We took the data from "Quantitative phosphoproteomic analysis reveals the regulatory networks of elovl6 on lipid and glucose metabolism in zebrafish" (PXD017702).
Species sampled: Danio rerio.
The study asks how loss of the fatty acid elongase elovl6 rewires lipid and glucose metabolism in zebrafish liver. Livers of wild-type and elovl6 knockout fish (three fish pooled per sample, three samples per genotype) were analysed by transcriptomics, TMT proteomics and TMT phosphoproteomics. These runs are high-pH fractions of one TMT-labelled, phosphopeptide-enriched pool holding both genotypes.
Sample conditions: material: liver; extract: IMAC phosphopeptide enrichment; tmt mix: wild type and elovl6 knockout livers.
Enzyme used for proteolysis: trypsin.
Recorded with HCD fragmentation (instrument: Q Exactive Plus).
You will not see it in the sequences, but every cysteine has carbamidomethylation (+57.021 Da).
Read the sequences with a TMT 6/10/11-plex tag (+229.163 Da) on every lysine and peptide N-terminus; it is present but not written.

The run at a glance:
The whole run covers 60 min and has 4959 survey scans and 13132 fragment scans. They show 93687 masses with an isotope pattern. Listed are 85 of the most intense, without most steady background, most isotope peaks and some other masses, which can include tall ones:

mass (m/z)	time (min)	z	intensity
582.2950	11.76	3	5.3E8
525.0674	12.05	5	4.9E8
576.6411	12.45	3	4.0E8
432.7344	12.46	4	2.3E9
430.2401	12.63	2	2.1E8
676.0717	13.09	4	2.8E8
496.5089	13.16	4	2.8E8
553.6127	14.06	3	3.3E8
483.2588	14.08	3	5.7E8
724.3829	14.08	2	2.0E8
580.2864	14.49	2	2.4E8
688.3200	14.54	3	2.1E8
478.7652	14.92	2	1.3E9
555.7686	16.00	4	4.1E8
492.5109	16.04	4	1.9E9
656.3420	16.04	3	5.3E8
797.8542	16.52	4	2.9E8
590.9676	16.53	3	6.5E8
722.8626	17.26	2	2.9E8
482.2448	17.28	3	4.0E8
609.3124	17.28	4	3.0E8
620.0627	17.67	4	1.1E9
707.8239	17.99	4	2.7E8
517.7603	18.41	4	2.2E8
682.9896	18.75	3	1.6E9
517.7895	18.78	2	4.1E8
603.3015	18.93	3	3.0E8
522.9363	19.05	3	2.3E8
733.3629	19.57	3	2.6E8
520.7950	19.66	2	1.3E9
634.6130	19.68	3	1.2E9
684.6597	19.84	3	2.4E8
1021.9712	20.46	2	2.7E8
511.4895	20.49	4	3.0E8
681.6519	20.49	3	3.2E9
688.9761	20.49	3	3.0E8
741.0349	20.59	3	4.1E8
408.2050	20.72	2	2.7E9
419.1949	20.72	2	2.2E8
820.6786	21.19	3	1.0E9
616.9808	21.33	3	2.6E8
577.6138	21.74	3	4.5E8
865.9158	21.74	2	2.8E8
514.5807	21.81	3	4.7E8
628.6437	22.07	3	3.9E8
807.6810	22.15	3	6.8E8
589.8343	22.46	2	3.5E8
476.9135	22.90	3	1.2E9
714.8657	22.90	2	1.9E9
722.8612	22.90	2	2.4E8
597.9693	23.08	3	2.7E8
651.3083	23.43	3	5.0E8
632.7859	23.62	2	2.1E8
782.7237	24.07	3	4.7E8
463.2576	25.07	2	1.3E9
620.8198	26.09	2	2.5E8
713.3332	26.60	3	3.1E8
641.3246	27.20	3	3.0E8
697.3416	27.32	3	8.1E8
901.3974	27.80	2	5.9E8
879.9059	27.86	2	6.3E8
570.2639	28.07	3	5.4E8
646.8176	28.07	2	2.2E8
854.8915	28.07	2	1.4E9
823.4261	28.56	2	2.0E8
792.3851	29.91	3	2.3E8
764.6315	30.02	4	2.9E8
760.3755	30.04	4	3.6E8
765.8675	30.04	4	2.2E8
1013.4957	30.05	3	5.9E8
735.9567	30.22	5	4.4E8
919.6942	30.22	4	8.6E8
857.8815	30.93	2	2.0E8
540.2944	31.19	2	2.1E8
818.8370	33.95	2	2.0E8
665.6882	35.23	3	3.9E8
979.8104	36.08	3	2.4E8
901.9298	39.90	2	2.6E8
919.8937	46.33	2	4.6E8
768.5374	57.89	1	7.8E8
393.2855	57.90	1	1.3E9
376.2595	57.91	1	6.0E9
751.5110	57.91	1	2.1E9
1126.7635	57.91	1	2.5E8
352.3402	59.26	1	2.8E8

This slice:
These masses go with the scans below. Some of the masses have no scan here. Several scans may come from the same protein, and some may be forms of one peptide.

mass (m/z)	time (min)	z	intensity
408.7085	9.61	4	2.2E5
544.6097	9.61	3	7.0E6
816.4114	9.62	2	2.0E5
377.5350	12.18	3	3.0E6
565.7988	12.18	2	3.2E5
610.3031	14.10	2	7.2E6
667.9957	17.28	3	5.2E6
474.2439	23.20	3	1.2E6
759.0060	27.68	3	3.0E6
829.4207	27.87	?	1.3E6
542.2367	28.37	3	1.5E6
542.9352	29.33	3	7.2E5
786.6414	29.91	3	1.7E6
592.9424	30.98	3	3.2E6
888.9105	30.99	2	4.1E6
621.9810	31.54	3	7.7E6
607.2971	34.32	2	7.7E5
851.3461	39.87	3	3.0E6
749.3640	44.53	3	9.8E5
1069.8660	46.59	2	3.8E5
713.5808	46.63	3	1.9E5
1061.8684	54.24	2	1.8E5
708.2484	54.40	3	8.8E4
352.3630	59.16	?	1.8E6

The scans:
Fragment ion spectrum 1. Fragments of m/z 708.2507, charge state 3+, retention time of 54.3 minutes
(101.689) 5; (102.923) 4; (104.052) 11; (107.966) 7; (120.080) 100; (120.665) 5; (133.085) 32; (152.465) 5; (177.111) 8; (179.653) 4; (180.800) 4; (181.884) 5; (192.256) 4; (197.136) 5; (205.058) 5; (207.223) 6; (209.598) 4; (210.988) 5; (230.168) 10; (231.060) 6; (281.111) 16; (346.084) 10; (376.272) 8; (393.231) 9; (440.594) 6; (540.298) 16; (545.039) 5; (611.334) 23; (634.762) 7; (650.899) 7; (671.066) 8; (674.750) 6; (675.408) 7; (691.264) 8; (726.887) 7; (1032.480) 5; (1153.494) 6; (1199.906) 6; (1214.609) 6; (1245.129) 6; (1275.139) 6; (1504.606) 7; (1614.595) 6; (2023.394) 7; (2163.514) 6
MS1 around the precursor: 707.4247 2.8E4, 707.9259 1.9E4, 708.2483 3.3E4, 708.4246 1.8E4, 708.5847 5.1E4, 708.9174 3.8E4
Fragment ions:
ion	m/z
y2	281.111
b1	393.231
b2	540.298
b3	611.334
b8-H3PO4	1153.494
internal-DD	231.060
immonium M	104.052
immonium F	120.080
intact tag	230.168
Match: YFAES[+79.9663]DNDDDDDMFD
Posterior probability: 90%

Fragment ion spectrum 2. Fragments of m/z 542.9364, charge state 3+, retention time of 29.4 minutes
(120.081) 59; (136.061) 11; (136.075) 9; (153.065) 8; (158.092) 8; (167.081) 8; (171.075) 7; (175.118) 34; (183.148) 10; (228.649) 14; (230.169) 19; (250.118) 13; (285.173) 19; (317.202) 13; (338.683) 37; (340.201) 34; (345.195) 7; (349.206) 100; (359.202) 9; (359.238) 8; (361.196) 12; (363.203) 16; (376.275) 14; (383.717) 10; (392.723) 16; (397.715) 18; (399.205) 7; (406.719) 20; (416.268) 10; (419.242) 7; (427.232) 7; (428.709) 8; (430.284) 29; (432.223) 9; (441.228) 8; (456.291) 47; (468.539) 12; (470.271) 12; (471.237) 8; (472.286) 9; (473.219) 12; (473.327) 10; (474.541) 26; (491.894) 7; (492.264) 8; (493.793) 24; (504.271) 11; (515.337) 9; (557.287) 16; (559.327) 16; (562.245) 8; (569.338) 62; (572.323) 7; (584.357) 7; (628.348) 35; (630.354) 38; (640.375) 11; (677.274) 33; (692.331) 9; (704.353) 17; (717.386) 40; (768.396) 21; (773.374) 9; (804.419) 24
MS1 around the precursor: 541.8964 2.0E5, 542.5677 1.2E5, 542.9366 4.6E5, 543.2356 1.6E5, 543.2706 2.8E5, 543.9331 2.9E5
Fragment ions:
ion	m/z
y1	175.118
y3	359.238
y4	456.291
y4++	228.649
y6	630.354
y7	717.386
y8	804.419
b1	317.202
b2	430.284
b3	559.327
y1-NH3	158.092
b4-H3PO4	628.348
intact tag	230.169
Match: SLES[+79.9663]PSSSSPLAR
Posterior probability: 99%

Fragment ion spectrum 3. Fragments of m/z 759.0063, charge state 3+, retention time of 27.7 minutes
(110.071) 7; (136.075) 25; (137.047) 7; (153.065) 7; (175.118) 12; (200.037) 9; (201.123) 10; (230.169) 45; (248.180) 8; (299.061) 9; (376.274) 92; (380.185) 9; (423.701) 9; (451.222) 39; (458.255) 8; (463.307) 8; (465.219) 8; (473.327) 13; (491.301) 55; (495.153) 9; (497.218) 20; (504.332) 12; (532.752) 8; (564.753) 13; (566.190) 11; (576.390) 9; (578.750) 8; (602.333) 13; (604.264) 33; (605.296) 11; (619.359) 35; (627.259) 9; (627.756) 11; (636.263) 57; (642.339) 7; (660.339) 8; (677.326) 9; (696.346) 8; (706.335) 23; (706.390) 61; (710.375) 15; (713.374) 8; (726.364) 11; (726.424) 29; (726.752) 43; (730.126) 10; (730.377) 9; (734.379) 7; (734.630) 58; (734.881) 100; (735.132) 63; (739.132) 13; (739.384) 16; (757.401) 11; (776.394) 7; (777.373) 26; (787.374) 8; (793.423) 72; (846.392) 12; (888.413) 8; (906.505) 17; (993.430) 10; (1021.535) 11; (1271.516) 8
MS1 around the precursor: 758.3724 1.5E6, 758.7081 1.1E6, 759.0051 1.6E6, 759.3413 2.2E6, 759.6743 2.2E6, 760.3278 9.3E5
Fragment ions:
ion	m/z
y1	376.274
y2	491.301
y3	619.359
y4	706.390
y5	793.423
y6	906.505
y7	1021.535
b2	458.255
b4	706.335
b5	777.373
y3-NH3	602.333
y5-NH3	776.394
b4-CH4SO	642.339
b5-CH4SO	713.374
b6-H3PO4	846.392
b7-H3PO4	993.430
b9-H3PO4	1271.516
immonium Y	136.075
intact tag	230.169
Match: NNM[+15.9949]TAS[+79.9663]M[+15.9949]YDLSSQDK
Posterior probability: 99%

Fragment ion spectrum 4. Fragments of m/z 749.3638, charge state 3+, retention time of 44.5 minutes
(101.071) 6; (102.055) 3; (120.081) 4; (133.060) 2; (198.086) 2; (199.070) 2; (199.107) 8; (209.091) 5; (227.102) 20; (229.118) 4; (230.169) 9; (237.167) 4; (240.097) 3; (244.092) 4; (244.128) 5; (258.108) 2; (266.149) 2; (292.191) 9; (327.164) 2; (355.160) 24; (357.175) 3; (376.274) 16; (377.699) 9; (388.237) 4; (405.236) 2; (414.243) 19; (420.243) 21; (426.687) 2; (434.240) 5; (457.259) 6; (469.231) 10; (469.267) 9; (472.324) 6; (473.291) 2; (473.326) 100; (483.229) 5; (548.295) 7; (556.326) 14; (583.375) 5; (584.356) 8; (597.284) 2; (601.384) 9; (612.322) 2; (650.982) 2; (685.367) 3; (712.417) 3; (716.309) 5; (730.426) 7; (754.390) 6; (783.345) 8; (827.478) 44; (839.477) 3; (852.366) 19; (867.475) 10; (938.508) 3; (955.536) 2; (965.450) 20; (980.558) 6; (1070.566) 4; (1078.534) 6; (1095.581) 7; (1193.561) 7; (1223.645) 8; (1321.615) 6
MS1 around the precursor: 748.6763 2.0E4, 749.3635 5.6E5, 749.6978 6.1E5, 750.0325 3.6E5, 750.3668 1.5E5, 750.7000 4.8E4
Fragment ions:
ion	m/z
y1	376.274
y2	473.326
y2++	237.167
y3	601.384
y4	730.426
y5	827.478
y5++	414.243
y6	955.536
y7	1070.566
b5	783.345
y3-H2O	583.375
y3-NH3	584.356
y4-H2O	712.417
y5-H2O++	405.236
y6-NH3	938.508
y6-H2O++	469.267
b3-H3PO4	457.259
b4-H3PO4	556.326
b5-H3PO4	685.367
b6-H3PO4	852.366
b7-H3PO4	965.450
b8-H3PO4	1078.534
b9-H3PO4	1193.561
b10-H3PO4	1321.615
internal-PE-CO	199.107
internal-PE-H2O	209.091
internal-PE	227.102
internal-VE	229.118
internal-EQ-H2O	240.097
internal-DQ	244.092
internal-EQ	258.108
internal-QPE	355.160
internal-LDQ	357.175
immonium Q	101.071
immonium E	102.055
intact tag	230.169
Match: S[+79.9663]ASVES[+79.9663]LLDQPEQPK
Posterior probability: 55%
Other contenders: SAS[+79.9663]VES[+79.9663]LLDQPEQPK - 40%
The site of the modification is ambiguous.

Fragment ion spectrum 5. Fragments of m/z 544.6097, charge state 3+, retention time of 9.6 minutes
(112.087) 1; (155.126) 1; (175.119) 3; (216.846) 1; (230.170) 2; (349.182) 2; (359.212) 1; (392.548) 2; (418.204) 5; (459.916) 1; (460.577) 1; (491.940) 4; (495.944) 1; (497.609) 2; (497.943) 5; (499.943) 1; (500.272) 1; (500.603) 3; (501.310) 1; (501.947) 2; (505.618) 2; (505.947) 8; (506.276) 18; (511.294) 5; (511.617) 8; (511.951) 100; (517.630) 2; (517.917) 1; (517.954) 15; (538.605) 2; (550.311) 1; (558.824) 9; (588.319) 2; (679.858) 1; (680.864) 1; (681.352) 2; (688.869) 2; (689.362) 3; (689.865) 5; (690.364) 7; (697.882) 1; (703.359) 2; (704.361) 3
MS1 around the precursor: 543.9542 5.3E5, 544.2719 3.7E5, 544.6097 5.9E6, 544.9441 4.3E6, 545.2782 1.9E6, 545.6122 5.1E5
Fragment ions:
ion	m/z
y1	175.119
y3	349.182
b1	359.212
b4++	501.310
b5++	558.824
y4-H3PO4	418.204
y8-H3PO4++	588.319
b5-NH3++	550.311
prec-H3PO4+++	511.951
prec-H2O+++	538.605
immonium R-NH3	112.087
intact tag	230.170
Match: EKREDS[+79.9663]SSR
Posterior probability: 90%
Other contenders: EKREDSS[+79.9663]SR - 5%
The site of the modification is ambiguous.

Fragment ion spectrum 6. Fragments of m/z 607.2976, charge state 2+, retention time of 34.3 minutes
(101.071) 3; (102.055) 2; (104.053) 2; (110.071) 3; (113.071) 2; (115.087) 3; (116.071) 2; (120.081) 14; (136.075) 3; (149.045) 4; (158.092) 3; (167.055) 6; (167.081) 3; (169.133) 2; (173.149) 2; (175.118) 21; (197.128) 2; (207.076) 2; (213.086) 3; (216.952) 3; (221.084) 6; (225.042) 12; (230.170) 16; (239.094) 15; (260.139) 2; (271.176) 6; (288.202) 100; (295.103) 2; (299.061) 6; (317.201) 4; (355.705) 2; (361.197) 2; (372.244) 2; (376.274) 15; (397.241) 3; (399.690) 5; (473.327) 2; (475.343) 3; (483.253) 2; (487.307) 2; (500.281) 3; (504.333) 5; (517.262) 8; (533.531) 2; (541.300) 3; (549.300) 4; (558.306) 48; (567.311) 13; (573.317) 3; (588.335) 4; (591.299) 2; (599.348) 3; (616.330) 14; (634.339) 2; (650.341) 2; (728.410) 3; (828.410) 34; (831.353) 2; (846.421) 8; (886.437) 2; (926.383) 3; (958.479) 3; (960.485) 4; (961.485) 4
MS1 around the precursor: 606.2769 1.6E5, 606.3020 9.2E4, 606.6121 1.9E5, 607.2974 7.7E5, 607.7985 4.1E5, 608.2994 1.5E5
Fragment ions:
ion	m/z
y1	175.118
y2	288.202
y4	500.281
y5	599.348
b1	317.201
b6	926.383
y1-NH3	158.092
y2-NH3	271.176
y4-NH3	483.253
b3-H3PO4	517.262
b4-H3PO4	616.330
b6-H3PO4	828.410
prec-H3PO4++	558.306
internal-VP-CO	169.133
internal-VP	197.128
internal-PD	213.086
immonium M	104.053
intact tag	230.170
Match: SMS[+79.9663]VPDLR
Posterior probability: 75%
Other contenders: another sequence or form - 25%

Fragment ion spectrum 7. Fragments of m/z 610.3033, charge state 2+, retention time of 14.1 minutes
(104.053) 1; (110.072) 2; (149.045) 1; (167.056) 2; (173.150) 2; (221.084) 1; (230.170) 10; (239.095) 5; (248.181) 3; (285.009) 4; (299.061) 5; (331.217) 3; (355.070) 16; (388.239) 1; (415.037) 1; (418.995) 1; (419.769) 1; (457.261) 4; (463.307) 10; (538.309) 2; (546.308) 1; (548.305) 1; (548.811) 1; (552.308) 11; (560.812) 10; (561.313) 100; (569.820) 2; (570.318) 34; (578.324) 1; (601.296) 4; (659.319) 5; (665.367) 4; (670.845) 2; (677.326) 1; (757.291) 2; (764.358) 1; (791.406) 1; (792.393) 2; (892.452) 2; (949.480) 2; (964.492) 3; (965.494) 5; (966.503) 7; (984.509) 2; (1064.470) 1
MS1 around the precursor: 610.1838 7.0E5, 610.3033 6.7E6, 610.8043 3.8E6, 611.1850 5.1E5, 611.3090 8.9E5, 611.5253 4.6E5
Fragment ions:
ion	m/z
y2	463.307
y4	665.367
b1	331.217
b2	388.239
b5	757.291
y6-H3PO4	791.406
b3-H3PO4	457.261
b5-H3PO4	659.319
prec-H3PO4++	561.313
prec-H2O++	601.296
intact tag	230.170
Match: TGS[+79.9663]SDSK
Posterior probability: 95%

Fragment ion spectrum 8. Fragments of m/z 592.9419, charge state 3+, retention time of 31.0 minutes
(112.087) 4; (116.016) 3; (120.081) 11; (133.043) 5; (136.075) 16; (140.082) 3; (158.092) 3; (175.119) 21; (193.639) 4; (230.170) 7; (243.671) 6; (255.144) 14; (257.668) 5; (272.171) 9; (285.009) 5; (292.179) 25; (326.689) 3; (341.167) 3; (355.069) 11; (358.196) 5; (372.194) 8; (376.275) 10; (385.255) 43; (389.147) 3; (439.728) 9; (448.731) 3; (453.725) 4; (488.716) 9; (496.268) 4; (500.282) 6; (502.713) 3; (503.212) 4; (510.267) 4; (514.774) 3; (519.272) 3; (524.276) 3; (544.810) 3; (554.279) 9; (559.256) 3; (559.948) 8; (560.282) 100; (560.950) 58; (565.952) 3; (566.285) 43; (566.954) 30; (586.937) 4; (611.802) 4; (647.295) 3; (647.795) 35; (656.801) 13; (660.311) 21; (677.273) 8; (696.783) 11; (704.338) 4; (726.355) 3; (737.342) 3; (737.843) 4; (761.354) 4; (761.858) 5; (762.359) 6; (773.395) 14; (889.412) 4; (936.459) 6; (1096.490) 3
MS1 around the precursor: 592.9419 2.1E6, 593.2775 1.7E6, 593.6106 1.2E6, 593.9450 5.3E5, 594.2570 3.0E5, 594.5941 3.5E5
Fragment ions:
ion	m/z
y1	175.119
y2	272.171
y3	385.255
y4	500.282
y5	660.311
y6	773.395
y7	936.459
y8	1096.490
b1++	193.639
b2++	257.668
b3++	341.167
b5++	502.713
b6++	559.256
b8++	696.783
y1-NH3	158.092
y2-NH3	255.144
b3-H3PO4++	292.179
b4-H3PO4++	372.194
b5-H3PO4++	453.725
b6-H3PO4++	510.267
b8-H3PO4++	647.795
b9-H3PO4++	704.338
prec-H3PO4+++	560.282
prec-H2O+++	586.937
internal-LCD	389.147
immonium R-NH3	112.087
immonium C(cam)	133.043
immonium Y	136.075
intact tag	230.170
b5++ isotope	503.212
Match: RQS[+79.9663]CYLCDLPR
Posterior probability: 99%

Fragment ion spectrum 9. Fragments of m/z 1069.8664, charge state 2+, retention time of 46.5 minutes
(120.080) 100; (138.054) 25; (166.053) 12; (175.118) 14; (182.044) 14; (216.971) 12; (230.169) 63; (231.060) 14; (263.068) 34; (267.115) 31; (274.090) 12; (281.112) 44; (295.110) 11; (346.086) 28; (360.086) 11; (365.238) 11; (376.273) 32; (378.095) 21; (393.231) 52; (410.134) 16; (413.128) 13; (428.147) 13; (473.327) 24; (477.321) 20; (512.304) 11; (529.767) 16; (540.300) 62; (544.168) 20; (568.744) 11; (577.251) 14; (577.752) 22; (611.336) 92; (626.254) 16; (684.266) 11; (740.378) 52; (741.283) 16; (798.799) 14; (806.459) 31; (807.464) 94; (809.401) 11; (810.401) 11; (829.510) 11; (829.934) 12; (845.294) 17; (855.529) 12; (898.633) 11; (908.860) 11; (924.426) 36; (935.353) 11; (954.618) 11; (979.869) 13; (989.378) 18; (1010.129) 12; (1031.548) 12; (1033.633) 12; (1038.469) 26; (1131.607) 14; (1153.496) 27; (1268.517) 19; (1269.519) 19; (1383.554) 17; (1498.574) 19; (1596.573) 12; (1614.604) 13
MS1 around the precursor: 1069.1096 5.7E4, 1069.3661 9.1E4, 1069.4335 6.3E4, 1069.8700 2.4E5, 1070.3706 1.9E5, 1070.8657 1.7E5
Relative to scan 1, the neutral mass is about 15.99 Da heavier. Recurring here: scan 1's b1, b2, b3 and y2.
Fragment ions:
ion	m/z
y2	281.112
y3	428.147
b1	393.231
b2	540.300
b3	611.336
b4	740.378
y3-H2O	410.134
b5-H3PO4	809.401
b6-H3PO4	924.426
b7-H3PO4	1038.469
b8-H3PO4	1153.496
b9-H3PO4	1268.517
b10-H3PO4	1383.554
b11-H3PO4	1498.574
a1	365.238
a2	512.304
internal-DD	231.060
internal-DM[+15.9949]	263.068
internal-M[+15.9949]F-CO	267.115
internal-M[+15.9949]F	295.110
internal-DDD	346.086
internal-DDM[+15.9949]	378.095
immonium F	120.080
intact tag	230.169
b5-H3PO4 isotope	810.401
b9-H3PO4 isotope	1269.519
Match: YFAES[+79.9663]DNDDDDDM[+15.9949]FD
Posterior probability: 99%

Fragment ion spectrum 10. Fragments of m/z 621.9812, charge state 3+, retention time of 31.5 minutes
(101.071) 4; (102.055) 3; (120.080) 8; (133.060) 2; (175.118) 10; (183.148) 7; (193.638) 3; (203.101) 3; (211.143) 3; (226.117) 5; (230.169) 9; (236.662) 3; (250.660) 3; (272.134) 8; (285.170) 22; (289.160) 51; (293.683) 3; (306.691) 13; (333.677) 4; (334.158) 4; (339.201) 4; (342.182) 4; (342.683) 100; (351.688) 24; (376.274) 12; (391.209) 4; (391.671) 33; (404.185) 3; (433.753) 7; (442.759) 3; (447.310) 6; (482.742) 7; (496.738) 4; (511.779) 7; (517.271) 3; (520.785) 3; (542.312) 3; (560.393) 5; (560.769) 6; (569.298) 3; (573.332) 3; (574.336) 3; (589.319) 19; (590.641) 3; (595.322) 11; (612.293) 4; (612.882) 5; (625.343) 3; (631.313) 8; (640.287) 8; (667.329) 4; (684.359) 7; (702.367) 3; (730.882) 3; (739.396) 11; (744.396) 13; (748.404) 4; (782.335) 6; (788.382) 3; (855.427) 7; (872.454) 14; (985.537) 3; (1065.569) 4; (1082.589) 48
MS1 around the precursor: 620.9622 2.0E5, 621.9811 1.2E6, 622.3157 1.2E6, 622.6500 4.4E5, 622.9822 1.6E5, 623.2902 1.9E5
Fragment ions:
ion	m/z
y1	175.118
y2	289.160
y3	404.185
y4	517.271
y5	631.313
y6	744.396
y7	872.454
y8	985.537
y9	1082.589
b1++	193.638
b2++	250.660
b3++	334.158
b4	782.335
b4++	391.671
b6++	496.738
b7++	560.769
b11++	788.382
y2-NH3	272.134
y7-NH3	855.427
y9-NH3	1065.569
b3-H3PO4++	285.170
b4-H3PO4	684.359
b4-H3PO4++	342.683
b5-H3PO4++	391.209
b7-H3PO4++	511.779
b9-H3PO4++	625.343
b11-H3PO4++	739.396
prec-H3PO4+++	589.319
internal-PI-CO	183.148
internal-PI	211.143
internal-PIQ	339.201
immonium Q	101.071
intact tag	230.169
Match: RNS[+79.9663]DPIQLNLDNR
Posterior probability: 99%

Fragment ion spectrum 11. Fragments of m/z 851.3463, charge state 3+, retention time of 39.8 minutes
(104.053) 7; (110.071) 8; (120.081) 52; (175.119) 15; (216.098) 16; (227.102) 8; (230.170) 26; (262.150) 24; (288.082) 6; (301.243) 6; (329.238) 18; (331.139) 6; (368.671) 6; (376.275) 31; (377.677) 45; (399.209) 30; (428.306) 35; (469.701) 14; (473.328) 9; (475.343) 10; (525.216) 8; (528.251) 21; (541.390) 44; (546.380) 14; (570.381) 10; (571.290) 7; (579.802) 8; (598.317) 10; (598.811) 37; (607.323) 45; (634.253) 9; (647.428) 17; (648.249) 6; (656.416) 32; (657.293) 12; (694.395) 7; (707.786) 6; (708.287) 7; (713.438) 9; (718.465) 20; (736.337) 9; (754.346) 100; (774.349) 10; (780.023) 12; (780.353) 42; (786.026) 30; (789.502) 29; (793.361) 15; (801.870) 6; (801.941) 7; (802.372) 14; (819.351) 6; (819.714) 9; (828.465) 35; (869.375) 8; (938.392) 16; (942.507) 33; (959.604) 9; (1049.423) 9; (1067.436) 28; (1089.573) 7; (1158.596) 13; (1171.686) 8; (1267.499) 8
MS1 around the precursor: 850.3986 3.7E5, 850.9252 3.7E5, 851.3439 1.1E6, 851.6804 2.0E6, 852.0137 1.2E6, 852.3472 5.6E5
Fragment ions: none made
Match: no reliable match

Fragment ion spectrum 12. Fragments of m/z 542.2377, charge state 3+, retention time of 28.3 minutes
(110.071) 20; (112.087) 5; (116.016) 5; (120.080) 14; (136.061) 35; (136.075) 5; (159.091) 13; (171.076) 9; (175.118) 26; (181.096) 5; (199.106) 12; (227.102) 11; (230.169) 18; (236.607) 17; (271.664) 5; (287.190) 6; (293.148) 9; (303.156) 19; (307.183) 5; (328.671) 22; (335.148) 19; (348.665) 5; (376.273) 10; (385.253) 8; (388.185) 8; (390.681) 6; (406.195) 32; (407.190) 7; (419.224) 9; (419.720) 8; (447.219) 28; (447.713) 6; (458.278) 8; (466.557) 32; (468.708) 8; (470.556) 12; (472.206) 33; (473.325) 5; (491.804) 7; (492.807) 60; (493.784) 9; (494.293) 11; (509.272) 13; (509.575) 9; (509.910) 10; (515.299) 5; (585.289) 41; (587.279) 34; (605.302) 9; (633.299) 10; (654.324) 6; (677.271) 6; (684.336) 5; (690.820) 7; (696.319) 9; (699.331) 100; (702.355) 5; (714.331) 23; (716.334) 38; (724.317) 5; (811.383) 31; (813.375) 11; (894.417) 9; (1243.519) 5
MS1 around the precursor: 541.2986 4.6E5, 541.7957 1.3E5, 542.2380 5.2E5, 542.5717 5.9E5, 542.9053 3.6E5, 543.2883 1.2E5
Fragment ions:
ion	m/z
y1	175.118
y2	335.148
y3	472.206
y3++	236.607
y4	585.289
y4++	293.148
y5	714.331
y6	811.383
y6++	406.195
b1	287.190
b2	447.219
b3	633.299
y5-H2O	696.319
y5-H2O++	348.665
y7-H3PO4	894.417
y7-H3PO4++	447.713
b4-H3PO4	716.334
a2	419.224
a3	605.302
prec-H3PO4+++	509.575
internal-PE-CO	199.106
internal-PE	227.102
immonium H	110.071
immonium R-NH3	112.087
immonium W	159.091
intact tag	230.169
prec-H3PO4+++ isotope	509.910
Match: GCWT[+79.9663]PELHCR
Posterior probability: 99%

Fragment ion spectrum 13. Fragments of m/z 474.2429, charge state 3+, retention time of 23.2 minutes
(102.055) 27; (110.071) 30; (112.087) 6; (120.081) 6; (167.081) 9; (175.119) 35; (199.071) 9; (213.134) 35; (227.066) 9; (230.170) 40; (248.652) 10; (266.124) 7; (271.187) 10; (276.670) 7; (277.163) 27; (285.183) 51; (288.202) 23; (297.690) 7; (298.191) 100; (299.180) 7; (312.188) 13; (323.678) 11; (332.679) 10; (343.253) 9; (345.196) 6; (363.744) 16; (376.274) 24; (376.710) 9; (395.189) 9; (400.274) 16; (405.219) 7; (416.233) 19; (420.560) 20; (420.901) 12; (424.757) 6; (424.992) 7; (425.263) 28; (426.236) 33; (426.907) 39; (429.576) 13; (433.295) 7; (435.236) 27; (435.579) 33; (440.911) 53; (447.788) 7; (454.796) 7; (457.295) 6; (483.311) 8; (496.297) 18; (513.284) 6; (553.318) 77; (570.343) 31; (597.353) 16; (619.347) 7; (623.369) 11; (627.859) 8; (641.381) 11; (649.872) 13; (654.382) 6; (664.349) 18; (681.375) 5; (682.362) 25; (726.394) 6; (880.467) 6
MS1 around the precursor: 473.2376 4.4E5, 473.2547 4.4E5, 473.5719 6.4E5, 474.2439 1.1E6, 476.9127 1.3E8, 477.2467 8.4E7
Fragment ions:
ion	m/z
y1	175.119
y2	288.202
y3	425.263
y3++	213.134
y4	496.297
y4++	248.652
y5	553.318
y5++	277.163
y6	682.362
b1	343.253
b2	400.274
y6-H2O	664.349
y6-H2O++	332.679
b3-H3PO4	483.311
b4-H3PO4	570.343
b5-H3PO4	641.381
internal-GAH	266.124
immonium E	102.055
immonium H	110.071
immonium R-NH3	112.087
intact tag	230.170
Match: LGT[+79.9663]SAEGAHLR
Posterior probability: 55%
Other contenders: LGTS[+79.9663]AEGAHLR - 40%
The site of the modification is ambiguous.

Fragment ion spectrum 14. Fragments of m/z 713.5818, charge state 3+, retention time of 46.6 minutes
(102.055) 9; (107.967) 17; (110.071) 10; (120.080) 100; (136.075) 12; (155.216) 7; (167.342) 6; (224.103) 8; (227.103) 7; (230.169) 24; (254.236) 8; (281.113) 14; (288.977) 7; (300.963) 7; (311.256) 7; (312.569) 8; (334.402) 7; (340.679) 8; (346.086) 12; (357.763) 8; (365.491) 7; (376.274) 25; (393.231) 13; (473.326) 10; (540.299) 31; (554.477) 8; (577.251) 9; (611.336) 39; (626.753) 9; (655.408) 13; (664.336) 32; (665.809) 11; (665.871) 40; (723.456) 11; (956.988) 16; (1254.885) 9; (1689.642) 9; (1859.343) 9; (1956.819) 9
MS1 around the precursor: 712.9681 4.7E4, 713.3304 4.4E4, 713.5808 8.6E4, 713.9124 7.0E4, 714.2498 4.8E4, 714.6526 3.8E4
The same neutral mass as scan 9, in a different charge state and at about the same time. Shared peaks include scan 9's b1, b2, b3 and y2.
Fragment ions:
ion	m/z
y2	281.113
b1	393.231
b2	540.299
b3	611.336
internal-DDD	346.086
immonium E	102.055
immonium F	120.080
immonium Y	136.075
intact tag	230.169
Match: YFAES[+79.9663]DNDDDDDM[+15.9949]FD
Posterior probability: 90%

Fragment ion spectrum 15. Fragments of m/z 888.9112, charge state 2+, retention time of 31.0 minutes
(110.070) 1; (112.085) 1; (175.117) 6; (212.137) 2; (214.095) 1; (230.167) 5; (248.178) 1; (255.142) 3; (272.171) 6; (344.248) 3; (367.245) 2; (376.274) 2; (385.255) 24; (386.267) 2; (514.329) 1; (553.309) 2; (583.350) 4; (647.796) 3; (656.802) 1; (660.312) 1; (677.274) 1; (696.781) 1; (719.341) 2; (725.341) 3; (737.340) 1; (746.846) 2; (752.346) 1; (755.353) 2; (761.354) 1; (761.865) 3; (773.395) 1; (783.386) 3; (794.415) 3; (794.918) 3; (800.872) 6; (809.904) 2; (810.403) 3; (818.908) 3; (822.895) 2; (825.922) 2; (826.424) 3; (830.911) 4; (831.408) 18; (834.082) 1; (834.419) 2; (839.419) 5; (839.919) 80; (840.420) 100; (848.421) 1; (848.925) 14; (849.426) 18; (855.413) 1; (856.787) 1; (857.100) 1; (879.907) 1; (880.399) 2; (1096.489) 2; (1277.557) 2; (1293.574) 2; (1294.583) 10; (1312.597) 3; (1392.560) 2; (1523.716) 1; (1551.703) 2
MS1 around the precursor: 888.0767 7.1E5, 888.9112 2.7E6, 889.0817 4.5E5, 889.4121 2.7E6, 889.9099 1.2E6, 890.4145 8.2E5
Same neutral mass as scan 8, at another charge and at about the same time. Shared peaks include scan 8's b8++, y1, y2, y3, y5, y6 and y8.
Fragment ions:
ion	m/z
y1	175.117
y2	272.171
y3	385.255
y5	660.312
y6	773.395
y8	1096.489
b1	386.267
b2	514.329
b8	1392.560
b8++	696.781
y2-NH3	255.142
y3-H2O	367.245
y10-H3PO4	1293.574
b3-H3PO4	583.350
b8-H3PO4	1294.583
b8-H3PO4++	647.796
prec-H3PO4++	839.919
prec-H2O++	879.907
prec-NH3++	880.399
immonium R-NH3	112.085
intact tag	230.167
prec-H3PO4++ isotope	840.420
Match: RQS[+79.9663]CYLCDLPR
Posterior probability: 99%

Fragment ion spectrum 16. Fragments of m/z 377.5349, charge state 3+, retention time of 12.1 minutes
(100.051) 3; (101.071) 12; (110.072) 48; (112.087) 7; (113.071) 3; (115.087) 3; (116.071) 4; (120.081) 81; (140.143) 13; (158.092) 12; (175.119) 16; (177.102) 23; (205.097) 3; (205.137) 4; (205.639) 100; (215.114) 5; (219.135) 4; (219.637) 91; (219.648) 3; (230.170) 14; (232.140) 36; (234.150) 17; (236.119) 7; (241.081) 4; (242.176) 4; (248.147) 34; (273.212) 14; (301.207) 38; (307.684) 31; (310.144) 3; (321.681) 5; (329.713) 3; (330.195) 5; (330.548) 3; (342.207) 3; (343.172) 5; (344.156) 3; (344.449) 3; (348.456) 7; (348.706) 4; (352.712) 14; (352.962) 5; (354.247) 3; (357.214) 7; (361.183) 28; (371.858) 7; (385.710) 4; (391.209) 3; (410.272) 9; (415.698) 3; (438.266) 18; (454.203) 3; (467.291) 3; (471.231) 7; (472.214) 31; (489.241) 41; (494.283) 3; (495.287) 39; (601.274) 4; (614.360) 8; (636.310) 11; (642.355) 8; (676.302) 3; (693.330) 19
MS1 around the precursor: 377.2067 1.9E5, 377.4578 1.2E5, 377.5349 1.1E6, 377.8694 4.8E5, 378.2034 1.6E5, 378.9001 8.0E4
Fragment ions:
ion	m/z
y1	175.119
y2	232.140
y3	361.183
y4	489.241
y5	636.310
y6	693.330
y7++	415.698
b1	301.207
b2	438.266
b2++	219.637
b3	495.287
b3++	248.147
b4	642.355
b4++	321.681
b5++	385.710
y1-NH3	158.092
y2-NH3	215.114
y3-H2O	343.172
y3-NH3	344.156
y4-H2O	471.231
y4-NH3	472.214
y4-H2O++	236.119
y5-NH3++	310.144
y6-NH3	676.302
a1	273.212
a2	410.272
a3	467.291
a4	614.360
prec-NH3+++	371.858
internal-GF-CO	177.102
internal-GF	205.097
immonium Q	101.071
immonium H	110.072
immonium R-NH3	112.087
immonium F	120.081
intact tag	230.170
Match: AHGFQEGR
Posterior probability: 99%

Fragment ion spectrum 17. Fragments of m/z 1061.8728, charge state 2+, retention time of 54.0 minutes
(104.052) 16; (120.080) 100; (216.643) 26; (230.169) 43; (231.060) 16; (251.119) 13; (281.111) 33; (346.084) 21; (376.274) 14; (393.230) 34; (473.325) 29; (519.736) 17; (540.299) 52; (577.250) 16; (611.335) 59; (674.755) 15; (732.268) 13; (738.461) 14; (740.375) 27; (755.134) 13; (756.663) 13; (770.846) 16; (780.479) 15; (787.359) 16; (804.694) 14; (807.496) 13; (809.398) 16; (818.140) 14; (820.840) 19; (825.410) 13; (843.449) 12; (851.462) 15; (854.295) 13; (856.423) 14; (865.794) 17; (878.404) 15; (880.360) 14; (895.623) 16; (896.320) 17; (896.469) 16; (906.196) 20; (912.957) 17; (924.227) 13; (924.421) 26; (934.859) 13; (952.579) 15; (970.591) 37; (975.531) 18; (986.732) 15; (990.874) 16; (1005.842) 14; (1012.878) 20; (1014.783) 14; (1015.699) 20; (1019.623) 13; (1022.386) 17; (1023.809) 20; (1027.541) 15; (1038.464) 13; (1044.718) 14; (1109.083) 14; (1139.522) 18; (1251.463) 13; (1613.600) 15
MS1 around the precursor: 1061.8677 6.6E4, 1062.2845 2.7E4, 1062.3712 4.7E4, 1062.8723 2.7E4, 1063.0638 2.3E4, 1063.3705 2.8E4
Same neutral mass as scan 1, at another charge and at about the same time. Recurring here: scan 1's b1, b2, b3 and y2.
Fragment ions:
ion	m/z
y2	281.111
b1	393.230
b2	540.299
b3	611.335
b4	740.375
b8	1251.463
b5-H3PO4	809.398
b6-H3PO4	924.421
b7-H3PO4	1038.464
b12-H3PO4	1613.600
prec-H3PO4++	1012.878
internal-DDD	346.084
immonium M	104.052
immonium F	120.080
intact tag	230.169
Match: YFAES[+79.9663]DNDDDDDMFD
Posterior probability: 99%

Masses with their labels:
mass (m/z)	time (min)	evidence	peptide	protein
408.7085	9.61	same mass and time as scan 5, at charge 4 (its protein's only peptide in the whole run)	EKREDS[+79.9663]SSR (site uncertain)	ankzf1 (rests on one peptide)
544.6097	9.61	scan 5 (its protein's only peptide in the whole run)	EKREDS[+79.9663]SSR (site uncertain)	ankzf1 (rests on one peptide)
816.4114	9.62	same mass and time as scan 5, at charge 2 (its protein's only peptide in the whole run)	EKREDS[+79.9663]SSR (site uncertain)	ankzf1 (rests on one peptide)
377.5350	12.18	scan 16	AHGFQEGR	irf2bp2b
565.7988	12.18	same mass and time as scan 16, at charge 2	AHGFQEGR	irf2bp2b
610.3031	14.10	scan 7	TGS[+79.9663]SDSK	rab11fip1b
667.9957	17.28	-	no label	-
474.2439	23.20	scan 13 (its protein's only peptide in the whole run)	LGT[+79.9663]SAEGAHLR (site uncertain)	rab3gap1 (rests on one peptide)
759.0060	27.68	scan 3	NNM[+15.9949]TAS[+79.9663]M[+15.9949]YDLSSQDK	rab11fip1b
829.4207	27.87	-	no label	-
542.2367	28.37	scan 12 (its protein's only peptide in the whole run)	GCWT[+79.9663]PELHCR	sik3 (rests on one peptide)
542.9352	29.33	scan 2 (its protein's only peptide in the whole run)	SLES[+79.9663]PSSSSPLAR	vaspb (rests on one peptide)
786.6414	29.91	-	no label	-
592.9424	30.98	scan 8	RQS[+79.9663]CYLCDLPR	irf2bp2b (or a close relative)
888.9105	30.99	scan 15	RQS[+79.9663]CYLCDLPR	irf2bp2b (or a close relative)
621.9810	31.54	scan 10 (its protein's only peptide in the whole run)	RNS[+79.9663]DPIQLNLDNR	ccser1 (rests on one peptide)
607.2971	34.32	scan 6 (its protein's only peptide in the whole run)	SMS[+79.9663]VPDLR (uncertain)	mctp2a, if the peptide is right (rests on one peptide)
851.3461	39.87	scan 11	no label	-
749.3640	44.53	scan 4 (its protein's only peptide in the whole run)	S[+79.9663]ASVES[+79.9663]LLDQPEQPK (site uncertain)	shroom1 (rests on one peptide)
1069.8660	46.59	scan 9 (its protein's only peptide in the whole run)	YFAES[+79.9663]DNDDDDDM[+15.9949]FD	top2b (rests on one peptide)
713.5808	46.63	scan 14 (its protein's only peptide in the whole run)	YFAES[+79.9663]DNDDDDDM[+15.9949]FD	top2b (rests on one peptide)
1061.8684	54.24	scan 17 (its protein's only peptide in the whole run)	YFAES[+79.9663]DNDDDDDMFD	top2b (rests on one peptide)
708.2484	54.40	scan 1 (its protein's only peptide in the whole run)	YFAES[+79.9663]DNDDDDDMFD	top2b (rests on one peptide)
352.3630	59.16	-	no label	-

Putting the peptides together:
- Scans 3 and 7: 2 peptides of Uncharacterized protein rab11fip1b isoform X1 (rab11fip1b, A0A8M2BBC4). These scans cover residues 144-158 and 272-278 of its 1253 residues.
- Scans 8, 15 and 16: 2 peptides of Interferon regulatory factor 2-binding protein 2-B (irf2bp2b, Q7T2G1). These scans cover residues 11-21 and 60-67 of its 501 residues. 1 of the peptides could also come from a close relative.